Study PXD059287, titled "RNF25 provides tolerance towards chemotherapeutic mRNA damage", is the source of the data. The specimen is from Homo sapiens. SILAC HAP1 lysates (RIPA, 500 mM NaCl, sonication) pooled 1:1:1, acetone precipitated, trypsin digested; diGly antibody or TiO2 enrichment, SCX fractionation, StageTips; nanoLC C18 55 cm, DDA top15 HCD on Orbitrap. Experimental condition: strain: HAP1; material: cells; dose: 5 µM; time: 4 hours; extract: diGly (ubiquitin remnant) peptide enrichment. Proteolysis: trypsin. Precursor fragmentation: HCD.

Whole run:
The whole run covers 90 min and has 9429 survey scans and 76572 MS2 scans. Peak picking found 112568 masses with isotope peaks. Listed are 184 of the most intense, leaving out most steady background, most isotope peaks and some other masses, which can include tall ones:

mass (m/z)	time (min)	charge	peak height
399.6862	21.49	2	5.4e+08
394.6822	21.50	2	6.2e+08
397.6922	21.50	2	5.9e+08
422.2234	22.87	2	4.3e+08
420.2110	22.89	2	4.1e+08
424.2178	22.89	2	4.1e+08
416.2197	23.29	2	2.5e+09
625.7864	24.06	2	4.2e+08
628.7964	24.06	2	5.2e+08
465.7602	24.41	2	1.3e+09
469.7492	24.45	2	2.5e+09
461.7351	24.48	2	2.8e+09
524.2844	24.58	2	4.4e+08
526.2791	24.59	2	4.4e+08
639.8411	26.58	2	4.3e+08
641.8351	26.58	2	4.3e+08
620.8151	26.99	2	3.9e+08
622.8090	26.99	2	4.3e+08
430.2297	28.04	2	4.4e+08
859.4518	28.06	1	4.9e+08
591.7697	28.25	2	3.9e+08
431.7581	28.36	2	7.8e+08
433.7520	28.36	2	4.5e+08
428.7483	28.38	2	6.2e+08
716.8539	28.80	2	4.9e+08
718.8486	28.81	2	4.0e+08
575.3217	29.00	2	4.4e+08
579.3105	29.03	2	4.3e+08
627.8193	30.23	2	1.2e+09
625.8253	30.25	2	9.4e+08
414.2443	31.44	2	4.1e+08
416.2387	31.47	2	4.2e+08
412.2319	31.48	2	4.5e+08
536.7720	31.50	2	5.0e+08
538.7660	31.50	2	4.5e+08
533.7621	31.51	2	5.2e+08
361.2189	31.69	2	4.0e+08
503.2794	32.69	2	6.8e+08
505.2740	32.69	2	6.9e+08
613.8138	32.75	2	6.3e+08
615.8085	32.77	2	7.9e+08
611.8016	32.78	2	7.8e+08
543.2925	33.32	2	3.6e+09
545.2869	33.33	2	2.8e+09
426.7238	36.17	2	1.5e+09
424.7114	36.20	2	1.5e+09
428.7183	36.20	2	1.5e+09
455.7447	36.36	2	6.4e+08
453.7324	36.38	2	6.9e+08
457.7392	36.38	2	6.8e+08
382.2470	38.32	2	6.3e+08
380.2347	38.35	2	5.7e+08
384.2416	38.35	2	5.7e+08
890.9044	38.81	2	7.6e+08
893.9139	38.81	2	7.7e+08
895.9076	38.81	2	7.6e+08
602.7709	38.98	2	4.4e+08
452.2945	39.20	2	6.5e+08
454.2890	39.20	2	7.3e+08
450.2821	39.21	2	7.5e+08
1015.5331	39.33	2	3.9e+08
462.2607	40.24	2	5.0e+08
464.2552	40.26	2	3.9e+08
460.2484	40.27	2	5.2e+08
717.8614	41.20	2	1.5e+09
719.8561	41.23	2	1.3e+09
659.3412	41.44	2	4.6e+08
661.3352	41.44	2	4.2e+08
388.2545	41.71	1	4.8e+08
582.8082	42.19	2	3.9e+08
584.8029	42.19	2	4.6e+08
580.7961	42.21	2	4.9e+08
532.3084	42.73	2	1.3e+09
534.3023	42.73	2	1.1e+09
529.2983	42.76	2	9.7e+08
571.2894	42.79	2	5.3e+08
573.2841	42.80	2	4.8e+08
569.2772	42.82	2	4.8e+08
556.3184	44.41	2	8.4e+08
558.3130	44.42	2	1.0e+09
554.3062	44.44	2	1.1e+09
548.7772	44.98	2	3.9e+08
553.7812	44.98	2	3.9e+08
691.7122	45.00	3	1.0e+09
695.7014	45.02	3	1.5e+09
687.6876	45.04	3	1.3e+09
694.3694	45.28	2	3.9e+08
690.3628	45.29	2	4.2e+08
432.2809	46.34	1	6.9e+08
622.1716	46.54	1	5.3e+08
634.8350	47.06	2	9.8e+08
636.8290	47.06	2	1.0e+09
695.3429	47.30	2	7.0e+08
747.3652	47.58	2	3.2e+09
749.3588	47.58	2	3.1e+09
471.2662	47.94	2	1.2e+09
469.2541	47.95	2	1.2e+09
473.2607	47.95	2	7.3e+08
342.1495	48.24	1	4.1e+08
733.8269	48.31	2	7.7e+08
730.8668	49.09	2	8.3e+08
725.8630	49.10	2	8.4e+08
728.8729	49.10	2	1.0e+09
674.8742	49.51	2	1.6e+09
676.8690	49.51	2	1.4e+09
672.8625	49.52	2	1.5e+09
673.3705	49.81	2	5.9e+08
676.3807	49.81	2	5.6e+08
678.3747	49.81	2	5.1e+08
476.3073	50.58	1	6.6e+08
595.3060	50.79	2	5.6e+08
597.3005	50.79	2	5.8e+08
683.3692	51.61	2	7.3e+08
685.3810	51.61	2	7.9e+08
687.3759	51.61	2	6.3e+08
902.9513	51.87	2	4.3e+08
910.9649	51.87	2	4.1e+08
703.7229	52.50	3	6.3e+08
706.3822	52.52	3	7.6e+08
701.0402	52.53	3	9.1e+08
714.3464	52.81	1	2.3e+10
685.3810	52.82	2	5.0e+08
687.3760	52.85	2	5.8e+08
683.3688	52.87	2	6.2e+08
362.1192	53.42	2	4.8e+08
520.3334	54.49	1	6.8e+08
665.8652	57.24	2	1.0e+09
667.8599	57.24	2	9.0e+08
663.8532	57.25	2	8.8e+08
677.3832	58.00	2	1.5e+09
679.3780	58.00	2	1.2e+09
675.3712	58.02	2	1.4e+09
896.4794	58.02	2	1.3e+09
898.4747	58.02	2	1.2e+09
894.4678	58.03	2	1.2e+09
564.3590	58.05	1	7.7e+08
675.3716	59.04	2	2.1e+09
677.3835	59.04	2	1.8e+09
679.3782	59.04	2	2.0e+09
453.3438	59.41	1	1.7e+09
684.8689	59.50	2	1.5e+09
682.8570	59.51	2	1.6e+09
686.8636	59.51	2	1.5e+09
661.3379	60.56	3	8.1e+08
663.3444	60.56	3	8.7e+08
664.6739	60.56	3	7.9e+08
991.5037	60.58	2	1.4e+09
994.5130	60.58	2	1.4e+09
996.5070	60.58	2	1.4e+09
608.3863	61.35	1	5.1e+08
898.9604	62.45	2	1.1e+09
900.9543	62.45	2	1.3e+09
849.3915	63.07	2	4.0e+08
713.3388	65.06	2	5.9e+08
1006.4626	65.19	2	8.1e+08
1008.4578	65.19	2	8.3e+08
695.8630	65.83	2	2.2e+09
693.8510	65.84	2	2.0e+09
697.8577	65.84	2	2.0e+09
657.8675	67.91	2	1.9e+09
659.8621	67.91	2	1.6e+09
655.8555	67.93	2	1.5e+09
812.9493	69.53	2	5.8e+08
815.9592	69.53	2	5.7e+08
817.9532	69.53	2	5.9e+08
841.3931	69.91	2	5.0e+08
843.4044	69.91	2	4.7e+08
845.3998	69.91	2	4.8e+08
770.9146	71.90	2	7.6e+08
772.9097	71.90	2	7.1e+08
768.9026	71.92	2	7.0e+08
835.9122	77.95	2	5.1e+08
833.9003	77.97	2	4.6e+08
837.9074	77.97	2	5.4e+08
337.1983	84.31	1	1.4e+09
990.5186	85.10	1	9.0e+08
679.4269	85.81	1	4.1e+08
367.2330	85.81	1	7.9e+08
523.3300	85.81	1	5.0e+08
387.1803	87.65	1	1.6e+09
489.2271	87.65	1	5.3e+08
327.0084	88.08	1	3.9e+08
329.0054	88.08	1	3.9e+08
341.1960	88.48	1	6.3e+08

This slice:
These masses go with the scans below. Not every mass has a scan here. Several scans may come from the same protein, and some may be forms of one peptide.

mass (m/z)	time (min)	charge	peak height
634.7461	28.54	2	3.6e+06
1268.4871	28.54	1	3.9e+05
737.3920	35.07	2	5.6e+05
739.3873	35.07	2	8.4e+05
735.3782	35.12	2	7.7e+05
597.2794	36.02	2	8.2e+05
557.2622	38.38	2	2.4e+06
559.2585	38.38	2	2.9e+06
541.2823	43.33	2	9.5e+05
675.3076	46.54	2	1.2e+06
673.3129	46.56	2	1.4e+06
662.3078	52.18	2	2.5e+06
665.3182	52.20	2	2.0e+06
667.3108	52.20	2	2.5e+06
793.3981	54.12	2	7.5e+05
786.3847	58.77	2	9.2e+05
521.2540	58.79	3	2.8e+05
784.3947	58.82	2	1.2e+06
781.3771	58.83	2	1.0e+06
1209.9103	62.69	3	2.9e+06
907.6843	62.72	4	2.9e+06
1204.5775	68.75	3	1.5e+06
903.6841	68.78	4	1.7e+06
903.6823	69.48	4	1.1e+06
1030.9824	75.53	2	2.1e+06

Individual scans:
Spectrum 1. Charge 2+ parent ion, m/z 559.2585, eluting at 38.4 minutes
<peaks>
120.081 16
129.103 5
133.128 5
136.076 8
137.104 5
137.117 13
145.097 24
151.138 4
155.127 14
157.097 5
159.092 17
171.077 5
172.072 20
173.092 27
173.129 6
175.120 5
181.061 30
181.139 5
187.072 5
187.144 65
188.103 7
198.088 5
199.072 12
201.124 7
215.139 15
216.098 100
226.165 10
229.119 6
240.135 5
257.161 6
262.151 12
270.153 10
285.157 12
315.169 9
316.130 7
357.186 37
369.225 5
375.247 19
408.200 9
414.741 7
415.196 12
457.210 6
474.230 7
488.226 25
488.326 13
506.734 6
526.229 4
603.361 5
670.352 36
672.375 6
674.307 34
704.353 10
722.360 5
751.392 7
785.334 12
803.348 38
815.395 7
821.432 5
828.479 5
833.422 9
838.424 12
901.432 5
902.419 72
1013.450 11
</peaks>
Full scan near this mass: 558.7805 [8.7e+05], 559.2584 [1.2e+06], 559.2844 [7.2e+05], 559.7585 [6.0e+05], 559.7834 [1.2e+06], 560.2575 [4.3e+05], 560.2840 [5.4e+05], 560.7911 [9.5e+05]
Matched peaks: 216.098 is b2 | 902.419 is y7 | 803.348 is y6 | 357.186 is y3 | 674.307 is y5 | 488.226 is y4 | 159.092 is Imm-W | 155.127 is y1 | 137.117 is y1-H2O | 785.334 is y6-H2O | 199.072 is b2-NH3 | 415.196 is int VEW | 1013.450 is y8-NH3 | 270.153 is y2 | 315.169 is b3 | 201.124 is int VE-CO | 188.103 is a2 | 316.130 is int EW | 506.734 is y8-H2O(2+) | 229.119 is int VE | 198.088 is b2-H2O
Candidate sequences: {"SQVEWMSDK[+8.0142]": 0.99}
Protein: Cleavage and polyadenylation specificity factor subunit 2 (CPSF2, Q9P2I0)

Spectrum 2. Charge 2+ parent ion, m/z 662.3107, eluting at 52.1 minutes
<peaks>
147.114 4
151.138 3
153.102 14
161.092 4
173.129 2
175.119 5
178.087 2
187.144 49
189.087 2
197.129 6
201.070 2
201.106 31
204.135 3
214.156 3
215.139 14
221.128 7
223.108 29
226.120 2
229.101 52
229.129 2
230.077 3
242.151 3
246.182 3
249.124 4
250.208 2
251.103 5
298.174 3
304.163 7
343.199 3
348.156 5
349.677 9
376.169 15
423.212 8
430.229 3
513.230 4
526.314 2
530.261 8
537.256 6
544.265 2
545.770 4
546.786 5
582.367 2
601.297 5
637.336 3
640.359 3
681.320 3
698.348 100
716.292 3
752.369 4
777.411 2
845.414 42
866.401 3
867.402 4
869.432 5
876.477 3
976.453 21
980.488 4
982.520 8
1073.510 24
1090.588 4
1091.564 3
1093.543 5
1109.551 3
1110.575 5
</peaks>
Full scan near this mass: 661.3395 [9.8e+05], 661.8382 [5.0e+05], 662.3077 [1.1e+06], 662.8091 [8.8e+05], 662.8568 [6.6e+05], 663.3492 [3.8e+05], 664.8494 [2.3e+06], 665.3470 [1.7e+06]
Matched peaks: 698.348 is y6 | 229.101 is int PM | 845.414 is y7 | 201.106 is int PM-CO | 223.108 is a2 | 1073.510 is y9 | 976.453 is y8 | 376.169 is int PMF | 349.677 is y6(2+) | 530.261 is y4 | 423.212 is y7(2+) | 304.163 is y2 | 537.256 is y9(2+) | 175.119 is y1 | 348.156 is b3 | 251.103 is b2 | 601.297 is y5 | 513.230 is y4-NH3 | 681.320 is y6-NH3
Candidate sequences: {"SYPMFPAPEER": 0.99}
Protein: Cleavage and polyadenylation specificity factor subunit 2 (CPSF2, Q9P2I0)

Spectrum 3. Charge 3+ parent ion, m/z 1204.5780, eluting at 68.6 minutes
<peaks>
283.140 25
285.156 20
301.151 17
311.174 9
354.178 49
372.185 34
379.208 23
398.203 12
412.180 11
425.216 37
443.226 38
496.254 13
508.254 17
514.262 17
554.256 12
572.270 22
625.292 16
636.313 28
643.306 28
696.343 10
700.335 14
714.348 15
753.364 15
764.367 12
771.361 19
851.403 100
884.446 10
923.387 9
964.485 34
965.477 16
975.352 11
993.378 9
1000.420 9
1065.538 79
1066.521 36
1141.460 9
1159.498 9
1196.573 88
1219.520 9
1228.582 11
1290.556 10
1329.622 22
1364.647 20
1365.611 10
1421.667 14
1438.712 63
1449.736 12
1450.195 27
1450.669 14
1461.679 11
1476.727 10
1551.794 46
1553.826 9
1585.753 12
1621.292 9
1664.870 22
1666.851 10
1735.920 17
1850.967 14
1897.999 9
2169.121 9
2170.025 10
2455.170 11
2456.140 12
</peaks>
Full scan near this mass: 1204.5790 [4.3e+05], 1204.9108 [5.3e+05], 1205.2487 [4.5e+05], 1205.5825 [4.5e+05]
Matched peaks: 851.403 is y7 | 1196.573 is y10 | 1065.538 is y9 | 1438.712 is y11 | 354.178 is b5-H2O | 1551.794 is y12 | 443.226 is b6 | 425.216 is b6-H2O | 964.485 is y8 | 372.185 is b5 | 636.313 is y5 | 643.306 is b8 | 379.208 is y3 | 1664.870 is y13 | 1364.647 is y24(2+) | 285.156 is b4 | 771.361 is b10 | 301.151 is int AAAS | 514.262 is b7 | 508.254 is y4 | 1735.920 is y14 | 625.292 is b8-H2O | 714.348 is b9 | 753.364 is b10-H2O | 1421.667 is y11-NH3 | 1850.967 is y15 | 496.254 is b7-H2O | 764.367 is y6 | 2455.170 is y21 | 696.343 is b9-H2O | 884.446 is b11 | 1476.727 is y27-NH3(2+)
Candidate sequences: {"AAAASAAEAGIATTGTEDSDDALLK[+114.0429]MTISQQEFGR": 0.99}
Protein: 26S proteasome non-ATPase regulatory subunit 4 (PSMD4, P55036)

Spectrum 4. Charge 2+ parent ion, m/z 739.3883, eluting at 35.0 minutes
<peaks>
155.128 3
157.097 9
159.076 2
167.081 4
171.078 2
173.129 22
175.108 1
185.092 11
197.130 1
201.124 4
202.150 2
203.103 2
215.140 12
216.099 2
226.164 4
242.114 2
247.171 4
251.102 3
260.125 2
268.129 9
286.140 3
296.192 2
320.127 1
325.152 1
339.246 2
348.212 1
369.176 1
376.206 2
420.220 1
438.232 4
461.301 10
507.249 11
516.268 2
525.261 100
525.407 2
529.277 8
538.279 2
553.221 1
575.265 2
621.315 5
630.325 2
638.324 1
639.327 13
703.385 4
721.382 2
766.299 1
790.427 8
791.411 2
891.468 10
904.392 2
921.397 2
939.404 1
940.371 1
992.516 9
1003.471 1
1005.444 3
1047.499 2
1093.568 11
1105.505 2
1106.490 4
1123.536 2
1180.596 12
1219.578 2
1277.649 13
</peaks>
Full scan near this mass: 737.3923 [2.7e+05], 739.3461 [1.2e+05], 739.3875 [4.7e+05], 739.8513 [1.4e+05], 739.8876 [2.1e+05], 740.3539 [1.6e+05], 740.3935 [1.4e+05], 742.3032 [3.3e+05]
Matched peaks: 173.129 is a2 | 1277.649 is y12 | 639.327 is y12(2+) | 1180.596 is y11 | 1093.568 is y10 | 891.468 is y8 | 992.516 is y9 | 268.129 is int PST-H2O | 790.427 is y7 | 226.164 is y2 | 201.124 is b2 | 703.385 is y6 | 286.140 is int PST | 155.128 is y1 | 630.325 is y12-H2O(2+) | 339.246 is y3 | 538.279 is y10-H2O(2+) | 575.265 is int PSTTTS
Candidate sequences: {"TVPSTTTSSNYLAK[+8.0142]": 0.99}
Protein: Ubinuclein-2 (UBN2, Q6ZU65)

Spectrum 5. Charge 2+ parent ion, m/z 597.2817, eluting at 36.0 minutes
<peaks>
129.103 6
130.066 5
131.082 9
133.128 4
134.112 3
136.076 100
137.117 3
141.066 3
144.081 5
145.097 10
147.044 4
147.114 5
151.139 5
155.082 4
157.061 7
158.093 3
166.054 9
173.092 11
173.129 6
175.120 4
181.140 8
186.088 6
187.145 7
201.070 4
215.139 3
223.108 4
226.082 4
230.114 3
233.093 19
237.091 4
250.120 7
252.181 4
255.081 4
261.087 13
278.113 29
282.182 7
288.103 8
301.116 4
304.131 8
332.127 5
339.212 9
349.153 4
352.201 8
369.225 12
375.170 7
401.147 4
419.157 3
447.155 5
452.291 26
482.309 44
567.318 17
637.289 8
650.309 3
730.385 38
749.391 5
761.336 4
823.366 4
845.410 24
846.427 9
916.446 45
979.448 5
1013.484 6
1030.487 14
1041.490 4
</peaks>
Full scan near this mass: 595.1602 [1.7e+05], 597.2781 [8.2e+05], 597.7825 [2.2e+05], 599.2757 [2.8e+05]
Matched peaks: 136.076 is Imm-Y | 916.446 is y8 | 730.385 is y6 | 278.113 is b2 | 452.291 is y4 | 845.410 is y7 | 567.318 is y5 | 1030.487 is y9 | 261.087 is b2-NH3 | 339.212 is y3 | 181.140 is y1 | 250.120 is a2 | 186.088 is int NA | 332.127 is b3-NH3 | 447.155 is b4-NH3 | 349.153 is b3 | 252.181 is y2 | 301.116 is int NAD | 158.093 is int NA-CO
Candidate sequences: {"YNADYDLSAR[+6.0201]": 0.99}
Protein: Metaxin-1 (MTX1, Q13505)

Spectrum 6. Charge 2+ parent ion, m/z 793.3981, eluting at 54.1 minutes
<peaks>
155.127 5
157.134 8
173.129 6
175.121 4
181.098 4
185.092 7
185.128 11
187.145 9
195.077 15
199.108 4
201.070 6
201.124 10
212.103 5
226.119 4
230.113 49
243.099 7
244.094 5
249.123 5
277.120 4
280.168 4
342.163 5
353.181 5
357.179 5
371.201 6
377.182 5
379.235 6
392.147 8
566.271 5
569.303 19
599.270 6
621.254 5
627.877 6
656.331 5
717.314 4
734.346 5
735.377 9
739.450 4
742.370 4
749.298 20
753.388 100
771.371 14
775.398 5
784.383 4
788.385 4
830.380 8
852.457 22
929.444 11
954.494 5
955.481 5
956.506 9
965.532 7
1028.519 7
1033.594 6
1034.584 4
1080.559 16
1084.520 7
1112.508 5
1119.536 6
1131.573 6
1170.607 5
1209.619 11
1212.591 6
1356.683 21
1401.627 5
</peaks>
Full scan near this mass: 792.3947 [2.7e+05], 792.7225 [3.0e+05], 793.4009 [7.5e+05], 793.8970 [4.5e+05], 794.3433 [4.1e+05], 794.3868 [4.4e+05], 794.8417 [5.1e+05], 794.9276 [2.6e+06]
Matched peaks: 753.388 is y7 | 230.113 is b2 | 852.457 is y8 | 1356.683 is y12 | 569.303 is y5 | 1080.559 is y10 | 1209.619 is y11 | 735.377 is y7-H2O | 392.147 is int FED | 965.532 is y9 | 185.092 is int PS | 599.270 is int PSPTSE | 371.201 is y3 | 377.182 is b3 | 656.331 is y6 | 621.254 is b5 | 249.123 is int FE-CO | 734.346 is b6 | 212.103 is b2-H2O | 155.127 is y1 | 717.314 is b6-NH3 | 181.098 is int PT-H2O | 199.108 is int PT | 784.383 is precursor-H2O(2+) | 277.120 is int FE
Candidate sequences: {"TQFEDLVPSPTSEK[+8.0142]": 0.99}
Protein: Dystrobrevin alpha (DTNA, Q9Y4J8)

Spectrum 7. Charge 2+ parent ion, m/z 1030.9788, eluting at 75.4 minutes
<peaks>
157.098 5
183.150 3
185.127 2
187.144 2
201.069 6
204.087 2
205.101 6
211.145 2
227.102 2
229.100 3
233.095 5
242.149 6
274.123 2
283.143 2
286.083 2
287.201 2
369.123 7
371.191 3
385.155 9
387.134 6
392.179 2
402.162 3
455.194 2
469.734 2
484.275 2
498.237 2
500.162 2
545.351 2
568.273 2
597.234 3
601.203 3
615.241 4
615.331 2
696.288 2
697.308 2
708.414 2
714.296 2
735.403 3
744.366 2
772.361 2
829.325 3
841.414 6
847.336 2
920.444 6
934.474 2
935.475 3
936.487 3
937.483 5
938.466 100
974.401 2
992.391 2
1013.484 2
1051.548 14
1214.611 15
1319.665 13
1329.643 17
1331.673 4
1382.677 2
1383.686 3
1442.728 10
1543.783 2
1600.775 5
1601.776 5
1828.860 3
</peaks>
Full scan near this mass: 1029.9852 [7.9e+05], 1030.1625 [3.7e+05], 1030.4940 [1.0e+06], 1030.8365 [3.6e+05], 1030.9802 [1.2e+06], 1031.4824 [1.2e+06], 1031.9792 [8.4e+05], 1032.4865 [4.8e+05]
Matched peaks: no assignments
Candidate sequences: unidentified

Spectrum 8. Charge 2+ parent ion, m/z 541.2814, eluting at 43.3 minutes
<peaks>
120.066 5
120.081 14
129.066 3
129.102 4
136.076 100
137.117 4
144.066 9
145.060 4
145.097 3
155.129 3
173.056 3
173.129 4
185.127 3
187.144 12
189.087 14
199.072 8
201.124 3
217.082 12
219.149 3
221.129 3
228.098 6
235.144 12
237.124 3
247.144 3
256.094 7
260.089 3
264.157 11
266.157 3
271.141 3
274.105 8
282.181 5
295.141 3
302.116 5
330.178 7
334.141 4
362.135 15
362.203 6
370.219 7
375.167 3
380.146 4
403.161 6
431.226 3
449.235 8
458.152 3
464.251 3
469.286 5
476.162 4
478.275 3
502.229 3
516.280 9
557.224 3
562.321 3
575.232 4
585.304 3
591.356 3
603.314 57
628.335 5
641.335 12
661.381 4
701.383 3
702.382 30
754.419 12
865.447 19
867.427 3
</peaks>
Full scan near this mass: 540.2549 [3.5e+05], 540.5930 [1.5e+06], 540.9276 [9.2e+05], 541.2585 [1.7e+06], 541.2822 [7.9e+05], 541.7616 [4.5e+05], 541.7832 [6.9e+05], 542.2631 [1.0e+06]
Matched peaks: 120.081 is Imm-F | 274.105 is b3 | 449.235 is y3 | 256.094 is b3-H2O | 403.161 is b4-H2O | 362.203 is y2 | 120.066 is y1 | 145.060 is a2 | 661.381 is y5 | 173.056 is b2 | 502.229 is b5-H2O | 431.226 is y3-H2O | 562.321 is y4
Candidate sequences: {"DGTFVISK[+114.0429]T": 0.90}
Protein: Phosphatidylglycerophosphatase and protein-tyrosine phosphatase 1 (PTPMT1, Q8WUK0)

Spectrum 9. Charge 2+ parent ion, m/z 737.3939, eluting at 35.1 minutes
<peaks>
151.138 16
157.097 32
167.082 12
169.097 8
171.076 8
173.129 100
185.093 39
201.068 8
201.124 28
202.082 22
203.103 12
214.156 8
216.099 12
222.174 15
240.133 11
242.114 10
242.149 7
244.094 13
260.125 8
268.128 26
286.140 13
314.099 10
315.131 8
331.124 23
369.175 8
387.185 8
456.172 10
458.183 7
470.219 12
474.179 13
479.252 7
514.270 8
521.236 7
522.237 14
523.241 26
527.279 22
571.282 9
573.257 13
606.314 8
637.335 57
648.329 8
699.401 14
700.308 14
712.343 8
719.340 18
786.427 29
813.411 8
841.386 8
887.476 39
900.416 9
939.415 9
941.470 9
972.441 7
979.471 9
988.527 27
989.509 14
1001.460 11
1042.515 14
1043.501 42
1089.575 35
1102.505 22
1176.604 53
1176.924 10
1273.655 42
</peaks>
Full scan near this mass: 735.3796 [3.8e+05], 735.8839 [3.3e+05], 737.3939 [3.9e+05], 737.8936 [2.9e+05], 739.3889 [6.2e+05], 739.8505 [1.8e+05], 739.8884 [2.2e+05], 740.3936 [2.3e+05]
Relative to scan 4, this peptide measures about 3.99 Da lighter. Recurring here: scan 4's b2. Shifted by that mass: scan 4's y1 to 151.138, y2 to 222.174, y6 to 699.401, y7 to 786.427, y8 to 887.476.
Matched peaks: 173.129 is a2 | 637.335 is y12(2+) | 1176.604 is y11 | 1273.655 is y12 | 185.093 is int PS | 887.476 is y8 | 1089.575 is y10 | 157.097 is int PS-CO | 786.427 is y7 | 201.124 is b2 | 988.527 is y9 | 268.128 is int PST-H2O | 202.082 is int SN | 151.138 is y1 | 222.174 is y2 | 699.401 is y6 | 286.140 is int PST | 167.082 is int PS-H2O | 203.103 is int TT | 387.185 is int PSTT
Candidate sequences: {"TVPSTTTSSNYLAK[+4.0251]": 0.99}
Protein: Ubinuclein-2 (UBN2, Q6ZU65)

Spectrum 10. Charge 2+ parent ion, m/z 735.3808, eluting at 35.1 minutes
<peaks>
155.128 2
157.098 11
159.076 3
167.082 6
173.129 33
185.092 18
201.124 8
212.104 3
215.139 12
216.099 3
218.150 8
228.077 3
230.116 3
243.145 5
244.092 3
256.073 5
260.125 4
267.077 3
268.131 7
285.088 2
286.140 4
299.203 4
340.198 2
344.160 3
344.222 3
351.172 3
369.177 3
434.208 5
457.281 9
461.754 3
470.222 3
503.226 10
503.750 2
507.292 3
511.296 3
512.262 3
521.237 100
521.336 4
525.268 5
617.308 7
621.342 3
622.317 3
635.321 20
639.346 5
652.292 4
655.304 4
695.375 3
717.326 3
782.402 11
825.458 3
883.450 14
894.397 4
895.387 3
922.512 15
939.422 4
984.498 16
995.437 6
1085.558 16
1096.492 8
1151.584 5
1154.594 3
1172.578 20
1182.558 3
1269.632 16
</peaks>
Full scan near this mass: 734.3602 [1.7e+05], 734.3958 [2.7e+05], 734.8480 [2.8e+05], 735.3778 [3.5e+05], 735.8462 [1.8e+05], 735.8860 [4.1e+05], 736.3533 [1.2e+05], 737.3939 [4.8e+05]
Compared with scan 9, this peptide measures about 4.03 Da lighter. Shared peaks include that scan's b2. Shifted by that mass: that scan's y2 to 218.150, y6 to 695.375, y7 to 782.402, y8 to 883.450, y9 to 984.498.
Matched peaks: 173.129 is a2 | 1172.578 is y11 | 635.321 is y12(2+) | 1269.632 is y12 | 1085.558 is y10 | 984.498 is y9 | 883.450 is y8 | 782.402 is y7 | 218.150 is y2 | 201.124 is b2 | 268.131 is int PST-H2O | 286.140 is int PST | 695.375 is y6
Candidate sequences: {"TVPSTTTSSNYLAK": 0.99}
Protein: Ubinuclein-2 (UBN2, Q6ZU65)

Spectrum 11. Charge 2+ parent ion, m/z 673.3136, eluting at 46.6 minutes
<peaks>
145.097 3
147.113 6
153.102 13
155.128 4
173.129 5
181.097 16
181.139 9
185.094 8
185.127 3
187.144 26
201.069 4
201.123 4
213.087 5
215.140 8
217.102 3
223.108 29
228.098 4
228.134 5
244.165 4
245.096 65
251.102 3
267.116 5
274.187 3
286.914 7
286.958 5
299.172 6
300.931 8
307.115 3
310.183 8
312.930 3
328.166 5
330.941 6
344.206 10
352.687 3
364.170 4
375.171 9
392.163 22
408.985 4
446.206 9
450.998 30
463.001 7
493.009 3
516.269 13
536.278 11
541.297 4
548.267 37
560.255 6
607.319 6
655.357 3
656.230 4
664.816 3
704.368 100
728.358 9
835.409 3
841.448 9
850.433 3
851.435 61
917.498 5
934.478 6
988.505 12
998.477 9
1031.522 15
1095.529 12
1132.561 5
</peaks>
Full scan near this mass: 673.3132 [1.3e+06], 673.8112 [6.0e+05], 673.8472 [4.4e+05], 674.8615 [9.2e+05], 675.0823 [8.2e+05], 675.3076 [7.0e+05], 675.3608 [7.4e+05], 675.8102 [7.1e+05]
Relative to scan 2, this peptide measures about 22.01 Da heavier. The peaks in common include scan 2's b2. Shifted by that mass, divided by the ion's charge: scan 2's y8 to 998.477, y9 to 1095.529, y9(2+) to 548.267.
Matched peaks: 704.368 is y6 | 851.435 is y7 | 548.267 is y9(2+) | 223.108 is a2 | 392.163 is int PM[+15.9949]F | 1031.522 is y9-CH4SO | 516.269 is y9-CH4SO(2+) | 1095.529 is y9 | 536.278 is y4 | 181.139 is y1 | 998.477 is y8 | 310.183 is y2 | 607.319 is y5 | 560.255 is int PM[+15.9949]FPA | 934.478 is y8-CH4SO | 251.102 is b2 | 352.687 is y6(2+)
Candidate sequences: {"SYPM[+15.9949]FPAPEER[+6.0201]": 0.99}
Protein: Cleavage and polyadenylation specificity factor subunit 2 (CPSF2, Q9P2I0)

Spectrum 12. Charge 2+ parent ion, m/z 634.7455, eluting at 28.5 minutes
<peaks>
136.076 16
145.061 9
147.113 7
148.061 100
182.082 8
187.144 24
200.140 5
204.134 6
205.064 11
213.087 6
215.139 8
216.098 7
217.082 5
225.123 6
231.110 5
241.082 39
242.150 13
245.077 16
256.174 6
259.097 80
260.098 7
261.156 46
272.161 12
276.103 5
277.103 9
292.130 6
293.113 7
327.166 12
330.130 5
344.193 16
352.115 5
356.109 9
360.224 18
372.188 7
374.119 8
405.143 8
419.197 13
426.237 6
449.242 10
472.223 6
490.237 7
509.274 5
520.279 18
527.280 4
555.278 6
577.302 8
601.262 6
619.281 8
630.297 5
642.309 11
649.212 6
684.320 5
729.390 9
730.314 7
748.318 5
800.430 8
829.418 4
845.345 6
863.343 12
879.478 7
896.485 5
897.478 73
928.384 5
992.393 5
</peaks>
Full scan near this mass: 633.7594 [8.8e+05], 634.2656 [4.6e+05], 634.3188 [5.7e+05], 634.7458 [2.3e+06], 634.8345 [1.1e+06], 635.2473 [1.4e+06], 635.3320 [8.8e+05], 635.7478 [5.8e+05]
Matched peaks: 148.061 is y1 | 259.097 is y2-H2O | 187.144 is a2 | 419.197 is b4 | 272.161 is b3 | 863.343 is b8 | 356.109 is int EED-H2O | 277.103 is y2 | 215.139 is b2 | 405.143 is int GM[+15.9949]AE | 619.281 is b6 | 374.119 is int EED | 730.314 is b7-H2O | 490.237 is b5 | 601.262 is b6-H2O | 845.345 is b8-H2O | 555.278 is b6-CH4SO | 426.237 is b5-CH4SO | 472.223 is b5-H2O | 276.103 is int GM[+15.9949]A | 748.318 is b7 | 684.320 is b7-CH4SO | 330.130 is int AEE | 992.393 is b9
Candidate sequences: {"TLGM[+15.9949]AEEDEEE": 0.99}
Protein: Metaxin-1 (MTX1, Q13505)

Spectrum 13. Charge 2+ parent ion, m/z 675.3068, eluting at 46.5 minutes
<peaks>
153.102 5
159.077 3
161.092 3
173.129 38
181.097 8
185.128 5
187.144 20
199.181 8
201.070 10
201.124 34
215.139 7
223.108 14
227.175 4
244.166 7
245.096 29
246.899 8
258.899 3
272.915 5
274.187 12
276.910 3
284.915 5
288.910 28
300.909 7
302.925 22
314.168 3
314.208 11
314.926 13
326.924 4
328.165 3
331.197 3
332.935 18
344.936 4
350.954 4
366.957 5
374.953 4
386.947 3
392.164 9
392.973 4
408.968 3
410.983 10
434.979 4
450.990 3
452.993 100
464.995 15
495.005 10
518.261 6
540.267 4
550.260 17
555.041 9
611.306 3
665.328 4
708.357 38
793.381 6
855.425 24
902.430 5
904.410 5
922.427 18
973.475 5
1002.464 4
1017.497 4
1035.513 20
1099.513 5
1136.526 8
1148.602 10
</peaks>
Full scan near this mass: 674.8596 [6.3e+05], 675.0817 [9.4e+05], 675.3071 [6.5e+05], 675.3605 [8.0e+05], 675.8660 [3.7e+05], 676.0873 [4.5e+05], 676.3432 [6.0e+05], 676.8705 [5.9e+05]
Relative to scan 11, this peptide measures about 3.99 Da heavier. Shifted by that mass: that scan's y1 to 185.128, y2 to 314.168, y4 to 540.267, y5 to 611.306, y6 to 708.357.
Matched peaks: 708.357 is y6 | 855.425 is y7 | 1035.513 is y9-CH4SO | 550.260 is y9(2+) | 223.108 is a2 | 518.261 is y9-CH4SO(2+) | 1099.513 is y9 | 185.128 is y1 | 1002.464 is y8 | 540.267 is y4 | 314.168 is y2 | 611.306 is y5
Candidate sequences: {"SYPM[+15.9949]FPAPEER[+10.0083]": 0.99}
Protein: Cleavage and polyadenylation specificity factor subunit 2 (CPSF2, Q9P2I0)

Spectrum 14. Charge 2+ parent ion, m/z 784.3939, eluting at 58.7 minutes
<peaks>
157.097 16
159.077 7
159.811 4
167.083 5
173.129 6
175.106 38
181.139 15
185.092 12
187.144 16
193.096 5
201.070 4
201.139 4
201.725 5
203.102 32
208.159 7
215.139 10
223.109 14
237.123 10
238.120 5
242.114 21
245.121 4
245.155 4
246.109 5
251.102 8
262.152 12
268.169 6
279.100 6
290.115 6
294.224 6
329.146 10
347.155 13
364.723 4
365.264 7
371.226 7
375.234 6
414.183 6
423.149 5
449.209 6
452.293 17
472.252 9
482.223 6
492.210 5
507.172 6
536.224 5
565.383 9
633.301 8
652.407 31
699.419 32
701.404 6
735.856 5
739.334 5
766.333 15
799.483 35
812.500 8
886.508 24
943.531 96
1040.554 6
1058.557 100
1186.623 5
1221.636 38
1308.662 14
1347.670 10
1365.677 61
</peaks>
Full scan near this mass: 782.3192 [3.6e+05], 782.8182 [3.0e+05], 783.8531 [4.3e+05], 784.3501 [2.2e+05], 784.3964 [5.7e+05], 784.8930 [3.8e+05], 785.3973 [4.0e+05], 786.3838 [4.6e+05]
Matched peaks: 1058.557 is y10 | 943.531 is y9 | 1365.677 is y13 | 1221.636 is y11 | 175.106 is a2 | 799.483 is y7 | 203.102 is b2 | 652.407 is y6 | 886.508 is y8 | 242.114 is b3-H2O | 452.293 is y4 | 181.139 is y1 | 223.109 is int SY-CO | 1308.662 is y12 | 347.155 is b4 | 185.092 is b2-H2O | 329.146 is b4-H2O | 1347.670 is y13-H2O | 565.383 is y5 | 251.102 is int SY | 159.077 is int TG | 365.264 is y3 | 279.100 is int YD | 1040.554 is y10-H2O | 294.224 is y2 | 246.109 is int TGS | 423.149 is int GSYD | 492.210 is b5-H2O
Candidate sequences: {"TTGSYDGSFSLSALR[+6.0201]": 0.99}
Protein: ATR-interacting protein (ATRIP, Q8WXE1)

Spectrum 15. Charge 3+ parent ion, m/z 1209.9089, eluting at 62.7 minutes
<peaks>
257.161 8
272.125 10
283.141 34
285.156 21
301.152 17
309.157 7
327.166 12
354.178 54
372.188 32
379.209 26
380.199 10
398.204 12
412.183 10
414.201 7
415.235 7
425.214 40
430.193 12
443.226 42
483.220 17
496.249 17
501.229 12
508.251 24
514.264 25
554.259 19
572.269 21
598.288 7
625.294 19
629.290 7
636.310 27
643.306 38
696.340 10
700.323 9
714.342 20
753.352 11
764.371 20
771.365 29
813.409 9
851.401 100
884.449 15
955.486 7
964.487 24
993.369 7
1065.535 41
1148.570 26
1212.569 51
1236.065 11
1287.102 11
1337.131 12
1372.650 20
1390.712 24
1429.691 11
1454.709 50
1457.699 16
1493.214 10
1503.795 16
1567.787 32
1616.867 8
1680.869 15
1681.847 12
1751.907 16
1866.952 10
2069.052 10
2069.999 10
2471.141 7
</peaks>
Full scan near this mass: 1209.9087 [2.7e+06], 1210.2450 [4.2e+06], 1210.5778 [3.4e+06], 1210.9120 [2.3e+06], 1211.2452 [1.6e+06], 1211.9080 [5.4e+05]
Compared with scan 3, the neutral mass is about 15.99 Da heavier. Shared peaks include that scan's b11, y3, y4, y5, y6, y7, y8 and y9. Shifted by that mass: scan 3's y10 to 1212.569, y11 to 1454.709, y12 to 1567.787, y13 to 1680.869, y14 to 1751.907.
Matched peaks: 851.401 is y7 | 354.178 is b5-H2O | 1212.569 is y10 | 1454.709 is y11 | 443.226 is b6 | 1065.535 is y9 | 425.214 is b6-H2O | 643.306 is b8 | 1567.787 is y12 | 372.188 is b5 | 771.365 is b10 | 636.310 is y5 | 379.209 is y3 | 1148.570 is y10-CH4SO | 514.264 is b7 | 964.487 is y8 | 508.251 is y4 | 1390.712 is y11-CH4SO | 285.156 is b4 | 1372.650 is y24(2+) | 714.342 is b9 | 764.371 is y6 | 625.294 is b8-H2O | 301.152 is int AAAS | 496.249 is b7-H2O | 1457.699 is y26(2+) | 1751.907 is y14 | 1503.795 is y12-CH4SO | 1680.869 is y13 | 884.449 is b11 | 1337.131 is y23(2+) | 753.352 is b10-H2O | 1236.065 is y21(2+) | 272.125 is int AAE | 1493.214 is y27(2+) | 696.340 is b9-H2O | 1866.952 is y15 | 257.161 is a4 | 2471.141 is y21 | 955.486 is b12
Candidate sequences: {"AAAASAAEAGIATTGTEDSDDALLK[+114.0429]M[+15.9949]TISQQEFGR": 0.99}
Protein: 26S proteasome non-ATPase regulatory subunit 4 (PSMD4, P55036)

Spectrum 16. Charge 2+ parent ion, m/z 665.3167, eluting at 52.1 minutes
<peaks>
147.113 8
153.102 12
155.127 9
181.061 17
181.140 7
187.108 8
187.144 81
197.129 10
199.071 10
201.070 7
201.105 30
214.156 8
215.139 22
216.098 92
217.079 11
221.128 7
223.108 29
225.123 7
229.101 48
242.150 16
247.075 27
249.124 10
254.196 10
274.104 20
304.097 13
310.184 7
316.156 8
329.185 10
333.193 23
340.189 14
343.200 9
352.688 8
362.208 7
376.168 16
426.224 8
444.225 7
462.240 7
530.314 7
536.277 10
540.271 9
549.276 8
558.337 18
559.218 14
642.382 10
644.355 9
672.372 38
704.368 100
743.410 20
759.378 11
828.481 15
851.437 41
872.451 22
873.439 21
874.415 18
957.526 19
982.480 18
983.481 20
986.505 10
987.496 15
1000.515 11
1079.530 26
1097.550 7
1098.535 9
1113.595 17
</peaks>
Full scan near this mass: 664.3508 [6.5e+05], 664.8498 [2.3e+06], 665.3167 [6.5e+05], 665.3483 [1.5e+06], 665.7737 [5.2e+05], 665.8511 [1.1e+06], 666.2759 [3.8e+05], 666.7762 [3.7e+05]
Relative to scan 2, the neutral mass is about 6.01 Da heavier. Moved by the same mass, divided by the ion's charge: scan 2's y4 to 536.277, y6 to 704.368, y6(2+) to 352.688, y7 to 851.437, y7(2+) to 426.224.
Matched peaks: 704.368 is y6 | 851.437 is y7 | 223.108 is a2 | 1079.530 is y9 | 983.481 is y8+i | 982.480 is y8 | 376.168 is int PMF | 536.277 is y4 | 540.271 is y9(2+) | 352.688 is y6(2+) | 426.224 is y7(2+) | 310.184 is y2 | 181.140 is y1
Candidate sequences: {"SYPMFPAPEER[+6.0201]": 0.99}
Protein: Cleavage and polyadenylation specificity factor subunit 2 (CPSF2, Q9P2I0)

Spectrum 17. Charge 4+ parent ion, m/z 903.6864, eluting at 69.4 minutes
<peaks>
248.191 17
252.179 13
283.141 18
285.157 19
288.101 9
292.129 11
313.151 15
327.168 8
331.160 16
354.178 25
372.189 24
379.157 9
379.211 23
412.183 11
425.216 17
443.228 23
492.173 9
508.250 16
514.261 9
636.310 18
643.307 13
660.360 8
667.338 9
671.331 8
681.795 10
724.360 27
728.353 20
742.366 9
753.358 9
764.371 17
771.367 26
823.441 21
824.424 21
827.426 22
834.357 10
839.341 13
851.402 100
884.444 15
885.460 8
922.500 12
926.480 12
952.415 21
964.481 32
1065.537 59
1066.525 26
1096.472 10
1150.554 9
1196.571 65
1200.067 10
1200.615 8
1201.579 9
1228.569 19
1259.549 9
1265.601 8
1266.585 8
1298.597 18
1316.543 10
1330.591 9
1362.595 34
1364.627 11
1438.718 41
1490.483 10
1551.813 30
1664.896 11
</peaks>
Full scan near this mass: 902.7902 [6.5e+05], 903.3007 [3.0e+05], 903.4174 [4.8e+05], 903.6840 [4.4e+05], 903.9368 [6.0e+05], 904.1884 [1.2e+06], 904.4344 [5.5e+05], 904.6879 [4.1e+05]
The same neutral mass as scan 3, at another charge. Shared peaks include that scan's y7, y8, y9, y10, y11, y12, y13 and y24(2+).
Matched peaks: 851.402 is y7 | 1196.571 is y10 | 1065.537 is y9 | 1438.718 is y11 | 964.481 is y8 | 1551.813 is y12 | 771.367 is b10 | 354.178 is b5-H2O | 372.189 is b5 | 443.228 is b6 | 379.211 is y3 | 824.424 is y13-NH3(2+) | 285.157 is b4 | 636.310 is y5 | 425.216 is b6-H2O | 764.371 is y6 | 331.160 is int ATTG | 508.250 is y4 | 884.444 is b11 | 643.307 is b8 | 1664.896 is y13 | 1364.627 is y24(2+) | 1200.067 is b25-NH3(2+) | 514.261 is b7 | 753.358 is b10-H2O | 1265.601 is b26-NH3(2+)
Candidate sequences: {"AAAASAAEAGIATTGTEDSDDALLK[+114.0429]MTISQQEFGR": 0.99}
Protein: 26S proteasome non-ATPase regulatory subunit 4 (PSMD4, P55036)

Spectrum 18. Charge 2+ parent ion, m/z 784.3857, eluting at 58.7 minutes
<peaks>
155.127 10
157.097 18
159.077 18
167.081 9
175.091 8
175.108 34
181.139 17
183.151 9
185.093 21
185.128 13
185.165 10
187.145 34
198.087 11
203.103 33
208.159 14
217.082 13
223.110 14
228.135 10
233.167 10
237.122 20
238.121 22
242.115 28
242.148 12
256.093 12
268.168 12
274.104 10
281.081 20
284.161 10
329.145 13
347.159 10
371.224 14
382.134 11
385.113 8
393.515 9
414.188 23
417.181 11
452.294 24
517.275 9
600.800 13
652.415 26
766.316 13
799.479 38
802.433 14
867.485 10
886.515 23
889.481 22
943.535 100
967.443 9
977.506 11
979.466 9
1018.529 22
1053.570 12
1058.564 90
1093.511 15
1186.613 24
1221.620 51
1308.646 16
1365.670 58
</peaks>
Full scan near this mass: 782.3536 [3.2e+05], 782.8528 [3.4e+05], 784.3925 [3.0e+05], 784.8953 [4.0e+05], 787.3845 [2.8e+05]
Same precursor as scan 14 and at about the same time. The peaks in common include scan 14's y6, y7, y8, y9, y10, y11, y12 and y13.
Matched peaks: 943.535 is y9 | 1058.564 is y10 | 1365.670 is y13 | 1221.620 is y11 | 799.479 is y7 | 175.108 is a2 | 203.103 is b2 | 242.115 is b3-H2O | 652.415 is y6 | 452.294 is y4 | 886.515 is y8 | 185.093 is b2-H2O | 159.077 is int TG | 181.139 is y1 | 1308.646 is y12 | 185.128 is int AL | 329.145 is b4-H2O | 347.159 is b4
Candidate sequences: {"TTGSYDGSFSLSALR[+6.0201]": 0.99}
Protein: ATR-interacting protein (ATRIP, Q8WXE1)

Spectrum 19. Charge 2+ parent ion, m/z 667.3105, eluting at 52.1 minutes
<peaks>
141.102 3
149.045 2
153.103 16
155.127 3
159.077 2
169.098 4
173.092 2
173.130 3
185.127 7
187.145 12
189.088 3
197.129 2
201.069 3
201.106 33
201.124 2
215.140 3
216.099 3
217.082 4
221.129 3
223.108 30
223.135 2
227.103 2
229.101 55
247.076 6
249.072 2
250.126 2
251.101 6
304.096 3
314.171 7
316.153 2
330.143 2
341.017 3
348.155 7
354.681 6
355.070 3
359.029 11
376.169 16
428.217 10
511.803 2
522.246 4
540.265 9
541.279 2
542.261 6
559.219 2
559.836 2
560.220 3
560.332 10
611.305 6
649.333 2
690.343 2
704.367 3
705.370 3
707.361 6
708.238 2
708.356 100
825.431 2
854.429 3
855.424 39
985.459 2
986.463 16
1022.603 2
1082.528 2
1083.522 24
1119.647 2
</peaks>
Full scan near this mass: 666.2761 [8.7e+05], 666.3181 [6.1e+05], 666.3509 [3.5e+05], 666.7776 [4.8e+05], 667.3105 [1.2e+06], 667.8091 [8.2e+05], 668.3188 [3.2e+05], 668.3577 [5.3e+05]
Compared with scan 2, the neutral mass is about 10.00 Da heavier. Recurring here: scan 2's b2 and b3. Shifted by that mass, divided by the ion's charge: that scan's y2 to 314.171, y4 to 540.265, y5 to 611.305, y6 to 708.356, y6(2+) to 354.681.
Matched peaks: 708.356 is y6 | 229.101 is int PM | 855.424 is y7 | 201.106 is int PM-CO | 223.108 is a2 | 1083.522 is y9 | 376.169 is int PMF | 986.463 is y8 | 428.217 is y7(2+) | 540.265 is y4 | 185.127 is y1 | 348.155 is b3 | 314.171 is y2 | 354.681 is y6(2+) | 542.261 is y9(2+) | 611.305 is y5 | 251.101 is b2 | 169.098 is int PA | 141.102 is int PA-CO | 690.343 is y6-H2O | 330.143 is b3-H2O | 227.103 is int PE
Candidate sequences: {"SYPMFPAPEER[+10.0083]": 0.99}
Protein: Cleavage and polyadenylation specificity factor subunit 2 (CPSF2, Q9P2I0)

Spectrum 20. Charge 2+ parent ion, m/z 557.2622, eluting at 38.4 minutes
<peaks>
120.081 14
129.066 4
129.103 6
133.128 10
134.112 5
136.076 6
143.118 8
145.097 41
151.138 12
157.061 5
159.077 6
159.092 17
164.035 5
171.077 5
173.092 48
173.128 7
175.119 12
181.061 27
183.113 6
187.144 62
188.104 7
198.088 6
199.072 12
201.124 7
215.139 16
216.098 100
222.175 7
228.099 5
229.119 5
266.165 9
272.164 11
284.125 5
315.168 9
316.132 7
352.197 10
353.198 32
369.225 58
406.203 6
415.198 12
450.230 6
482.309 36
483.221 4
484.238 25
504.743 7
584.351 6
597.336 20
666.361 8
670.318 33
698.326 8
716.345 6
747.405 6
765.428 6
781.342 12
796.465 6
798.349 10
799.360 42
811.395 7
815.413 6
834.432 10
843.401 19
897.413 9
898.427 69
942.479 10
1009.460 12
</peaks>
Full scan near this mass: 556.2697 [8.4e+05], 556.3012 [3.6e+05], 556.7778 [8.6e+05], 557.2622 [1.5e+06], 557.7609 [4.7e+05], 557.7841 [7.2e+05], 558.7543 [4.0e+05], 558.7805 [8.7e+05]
Compared with scan 1, the neutral mass is about 3.99 Da lighter. Recurring here: that scan's b2 and b3. Moved by the same mass: that scan's y1 to 151.138, y2 to 266.165, y3 to 353.198, y4 to 484.238, y5 to 670.318.
Matched peaks: 216.098 is b2 | 898.427 is y7 | 799.360 is y6 | 670.318 is y5 | 353.198 is y3 | 484.238 is y4 | 159.092 is Imm-W | 199.072 is b2-NH3 | 415.198 is int VEW | 1009.460 is y8-NH3 | 151.138 is y1 | 133.128 is y1-H2O | 266.165 is y2 | 315.168 is b3 | 201.124 is int VE-CO | 188.104 is a2 | 504.743 is y8-H2O(2+) | 316.132 is int EW | 198.088 is b2-H2O | 229.119 is int VE | 134.112 is y1-NH3
Candidate sequences: {"SQVEWMSDK[+4.0251]": 0.99}
Protein: Cleavage and polyadenylation specificity factor subunit 2 (CPSF2, Q9P2I0)

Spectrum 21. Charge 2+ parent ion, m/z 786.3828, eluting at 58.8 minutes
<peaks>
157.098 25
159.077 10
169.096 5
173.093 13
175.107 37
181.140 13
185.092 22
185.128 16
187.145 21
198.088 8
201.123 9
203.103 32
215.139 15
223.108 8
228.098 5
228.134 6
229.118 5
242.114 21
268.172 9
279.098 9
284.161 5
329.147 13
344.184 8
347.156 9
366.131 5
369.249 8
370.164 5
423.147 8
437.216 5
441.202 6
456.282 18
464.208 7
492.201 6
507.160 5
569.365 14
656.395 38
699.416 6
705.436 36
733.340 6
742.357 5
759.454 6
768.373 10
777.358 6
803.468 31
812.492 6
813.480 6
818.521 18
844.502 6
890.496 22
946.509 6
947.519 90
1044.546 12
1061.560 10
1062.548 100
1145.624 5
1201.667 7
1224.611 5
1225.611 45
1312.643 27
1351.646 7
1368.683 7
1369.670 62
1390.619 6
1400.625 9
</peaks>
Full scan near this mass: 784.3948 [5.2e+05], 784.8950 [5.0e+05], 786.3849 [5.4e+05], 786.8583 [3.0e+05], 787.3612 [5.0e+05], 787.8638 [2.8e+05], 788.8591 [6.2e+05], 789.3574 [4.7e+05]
Relative to scan 14, the neutral mass is about 3.98 Da heavier. Shared peaks include that scan's b2 and b4. Shifted by that mass: scan 14's y3 to 369.249, y4 to 456.282, y5 to 569.365, y6 to 656.395, y7 to 803.468.
Matched peaks: 1062.548 is y10 | 947.519 is y9 | 1369.670 is y13 | 1225.611 is y11 | 656.395 is y6 | 175.107 is a2 | 203.103 is b2 | 803.468 is y7 | 1312.643 is y12 | 185.092 is b2-H2O | 890.496 is y8 | 242.114 is b3-H2O | 456.282 is y4 | 185.128 is y1 | 569.365 is y5 | 329.147 is b4-H2O | 159.077 is int TG | 279.098 is int YD | 347.156 is b4 | 201.123 is int SL | 369.249 is y3 | 1351.646 is y13-H2O | 366.131 is int SYD
Candidate sequences: {"TTGSYDGSFSLSALR[+10.0083]": 0.99}
Protein: ATR-interacting protein (ATRIP, Q8WXE1)

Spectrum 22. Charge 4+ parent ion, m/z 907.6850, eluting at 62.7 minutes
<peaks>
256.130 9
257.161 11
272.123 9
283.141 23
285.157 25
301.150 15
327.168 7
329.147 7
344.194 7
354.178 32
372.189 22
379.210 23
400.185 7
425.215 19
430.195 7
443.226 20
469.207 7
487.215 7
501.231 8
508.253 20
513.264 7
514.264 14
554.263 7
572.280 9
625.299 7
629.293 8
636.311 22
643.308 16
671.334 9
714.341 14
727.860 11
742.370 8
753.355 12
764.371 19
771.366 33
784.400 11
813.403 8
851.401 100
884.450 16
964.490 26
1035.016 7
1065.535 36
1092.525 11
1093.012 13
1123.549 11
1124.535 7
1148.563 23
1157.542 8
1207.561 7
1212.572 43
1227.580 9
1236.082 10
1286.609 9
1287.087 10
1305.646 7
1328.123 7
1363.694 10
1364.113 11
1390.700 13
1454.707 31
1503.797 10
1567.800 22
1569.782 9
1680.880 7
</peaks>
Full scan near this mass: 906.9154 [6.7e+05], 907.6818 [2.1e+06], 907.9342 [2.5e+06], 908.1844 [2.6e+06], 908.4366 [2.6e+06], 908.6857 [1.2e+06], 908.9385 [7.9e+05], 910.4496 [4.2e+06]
The same neutral mass as scan 15, at another charge and at about the same time. The peaks in common include scan 15's y7, y8, y9, y10, y11, y12, y13 and y21(2+).
Matched peaks: 851.401 is y7 | 1212.572 is y10 | 1065.535 is y9 | 771.366 is b10 | 354.178 is b5-H2O | 1454.707 is y11 | 964.490 is y8 | 285.157 is b4 | 379.210 is y3 | 372.189 is b5 | 636.311 is y5 | 1567.800 is y12 | 508.253 is y4 | 443.226 is b6 | 764.371 is y6 | 425.215 is b6-H2O | 643.308 is b8 | 884.450 is b11 | 301.150 is int AAAS | 714.341 is b9 | 514.264 is b7 | 753.355 is b10-H2O | 257.161 is a4 | 784.400 is y12(2+) | 1092.525 is y18(2+) | 727.860 is y11(2+) | 1236.082 is y21(2+) | 1503.797 is y12-CH4SO | 272.123 is int AAE | 1286.609 is y22(2+) | 1207.561 is y20(2+) | 329.147 is int AEAG | 1035.016 is y17(2+) | 1680.880 is y13 | 625.299 is b8-H2O | 344.194 is a5 | 1328.123 is y23-H2O(2+)
Candidate sequences: {"AAAASAAEAGIATTGTEDSDDALLK[+114.0429]M[+15.9949]TISQQEFGR": 0.99}
Protein: 26S proteasome non-ATPase regulatory subunit 4 (PSMD4, P55036)

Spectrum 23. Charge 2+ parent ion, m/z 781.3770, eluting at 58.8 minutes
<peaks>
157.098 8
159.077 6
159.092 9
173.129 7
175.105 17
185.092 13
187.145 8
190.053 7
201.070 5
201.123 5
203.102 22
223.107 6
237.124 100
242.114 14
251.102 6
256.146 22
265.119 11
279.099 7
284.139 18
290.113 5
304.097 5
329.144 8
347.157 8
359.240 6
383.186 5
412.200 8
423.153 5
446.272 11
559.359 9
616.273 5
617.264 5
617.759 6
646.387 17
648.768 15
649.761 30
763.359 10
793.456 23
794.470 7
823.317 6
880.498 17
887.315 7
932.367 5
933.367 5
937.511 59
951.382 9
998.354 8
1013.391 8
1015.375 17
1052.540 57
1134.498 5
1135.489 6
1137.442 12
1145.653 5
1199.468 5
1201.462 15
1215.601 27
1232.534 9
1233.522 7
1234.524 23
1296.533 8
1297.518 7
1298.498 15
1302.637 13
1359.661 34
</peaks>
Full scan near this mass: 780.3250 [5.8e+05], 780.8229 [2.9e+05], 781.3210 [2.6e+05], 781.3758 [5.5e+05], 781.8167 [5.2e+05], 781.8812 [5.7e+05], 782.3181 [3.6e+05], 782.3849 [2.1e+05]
Relative to scan 18, the neutral mass is about 6.02 Da lighter. Recurring here: that scan's b2 and b4. Shifted by that mass: that scan's y4 to 446.272, y6 to 646.387, y7 to 793.456, y8 to 880.498, y9 to 937.511.
Matched peaks: 937.511 is y9 | 1052.540 is y10 | 1359.661 is y13 | 1215.601 is y11 | 793.456 is y7 | 203.102 is b2 | 880.498 is y8 | 175.105 is a2 | 646.387 is y6 | 242.114 is b3-H2O | 1302.637 is y12 | 185.092 is b2-H2O | 446.272 is y4 | 559.359 is y5 | 329.144 is b4-H2O | 347.157 is b4 | 173.129 is int SL-CO | 279.099 is int YD | 223.107 is int SY-CO | 359.240 is y3 | 251.102 is int SY | 159.077 is int TG | 423.153 is int GSYD | 201.123 is int SL
Candidate sequences: {"TTGSYDGSFSLSALR": 0.99}
Protein: ATR-interacting protein (ATRIP, Q8WXE1)

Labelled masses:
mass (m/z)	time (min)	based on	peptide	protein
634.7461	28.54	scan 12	TLGM[+15.9949]AEEDEEE	MTX1
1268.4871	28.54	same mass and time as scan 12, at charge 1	TLGM[+15.9949]AEEDEEE	MTX1
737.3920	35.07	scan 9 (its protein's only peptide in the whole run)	TVPSTTTSSNYLAK[+4.0251]	UBN2 (rests on one peptide)
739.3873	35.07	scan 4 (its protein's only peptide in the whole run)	TVPSTTTSSNYLAK[+8.0142]	UBN2 (rests on one peptide)
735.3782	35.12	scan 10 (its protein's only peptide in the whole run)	TVPSTTTSSNYLAK	UBN2 (rests on one peptide)
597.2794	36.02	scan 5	YNADYDLSAR[+6.0201]	MTX1
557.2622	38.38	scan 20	SQVEWMSDK[+4.0251]	CPSF2
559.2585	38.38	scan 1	SQVEWMSDK[+8.0142]	CPSF2
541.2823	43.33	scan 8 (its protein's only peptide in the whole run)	DGTFVISK[+114.0429]T	PTPMT1 (rests on one peptide)
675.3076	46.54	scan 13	SYPM[+15.9949]FPAPEER[+10.0083]	CPSF2
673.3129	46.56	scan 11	SYPM[+15.9949]FPAPEER[+6.0201]	CPSF2
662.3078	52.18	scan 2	SYPMFPAPEER	CPSF2
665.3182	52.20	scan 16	SYPMFPAPEER[+6.0201]	CPSF2
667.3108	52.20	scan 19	SYPMFPAPEER[+10.0083]	CPSF2
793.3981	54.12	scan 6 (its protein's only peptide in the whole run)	TQFEDLVPSPTSEK[+8.0142]	DTNA (rests on one peptide)
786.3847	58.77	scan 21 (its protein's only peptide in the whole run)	TTGSYDGSFSLSALR[+10.0083]	ATRIP (rests on one peptide)
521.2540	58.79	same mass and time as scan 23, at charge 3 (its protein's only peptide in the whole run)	TTGSYDGSFSLSALR	ATRIP (rests on one peptide)
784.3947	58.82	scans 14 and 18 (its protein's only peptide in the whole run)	TTGSYDGSFSLSALR[+6.0201]	ATRIP (rests on one peptide)
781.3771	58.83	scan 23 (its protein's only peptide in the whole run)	TTGSYDGSFSLSALR	ATRIP (rests on one peptide)
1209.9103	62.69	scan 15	AAAASAAEAGIATTGTEDSDDALLK[+114.0429]M[+15.9949]TISQQEFGR	PSMD4
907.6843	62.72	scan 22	AAAASAAEAGIATTGTEDSDDALLK[+114.0429]M[+15.9949]TISQQEFGR	PSMD4
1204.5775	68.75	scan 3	AAAASAAEAGIATTGTEDSDDALLK[+114.0429]MTISQQEFGR	PSMD4
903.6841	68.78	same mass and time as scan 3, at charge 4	AAAASAAEAGIATTGTEDSDDALLK[+114.0429]MTISQQEFGR	PSMD4
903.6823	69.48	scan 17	AAAASAAEAGIATTGTEDSDDALLK[+114.0429]MTISQQEFGR	PSMD4
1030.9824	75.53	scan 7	unknown	-

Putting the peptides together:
- Scans 1, 2, 11, 13, 16, 19 and 20: 2 peptides of Cleavage and polyadenylation specificity factor subunit 2 (CPSF2, Q9P2I0). These scans cover residues 282-290 and 460-470 of its 782 residues.
- Scans 5 and 12: 2 peptides of Metaxin-1 (MTX1, Q13505). These scans cover residues 228-237 and 456-466 of its 466 residues.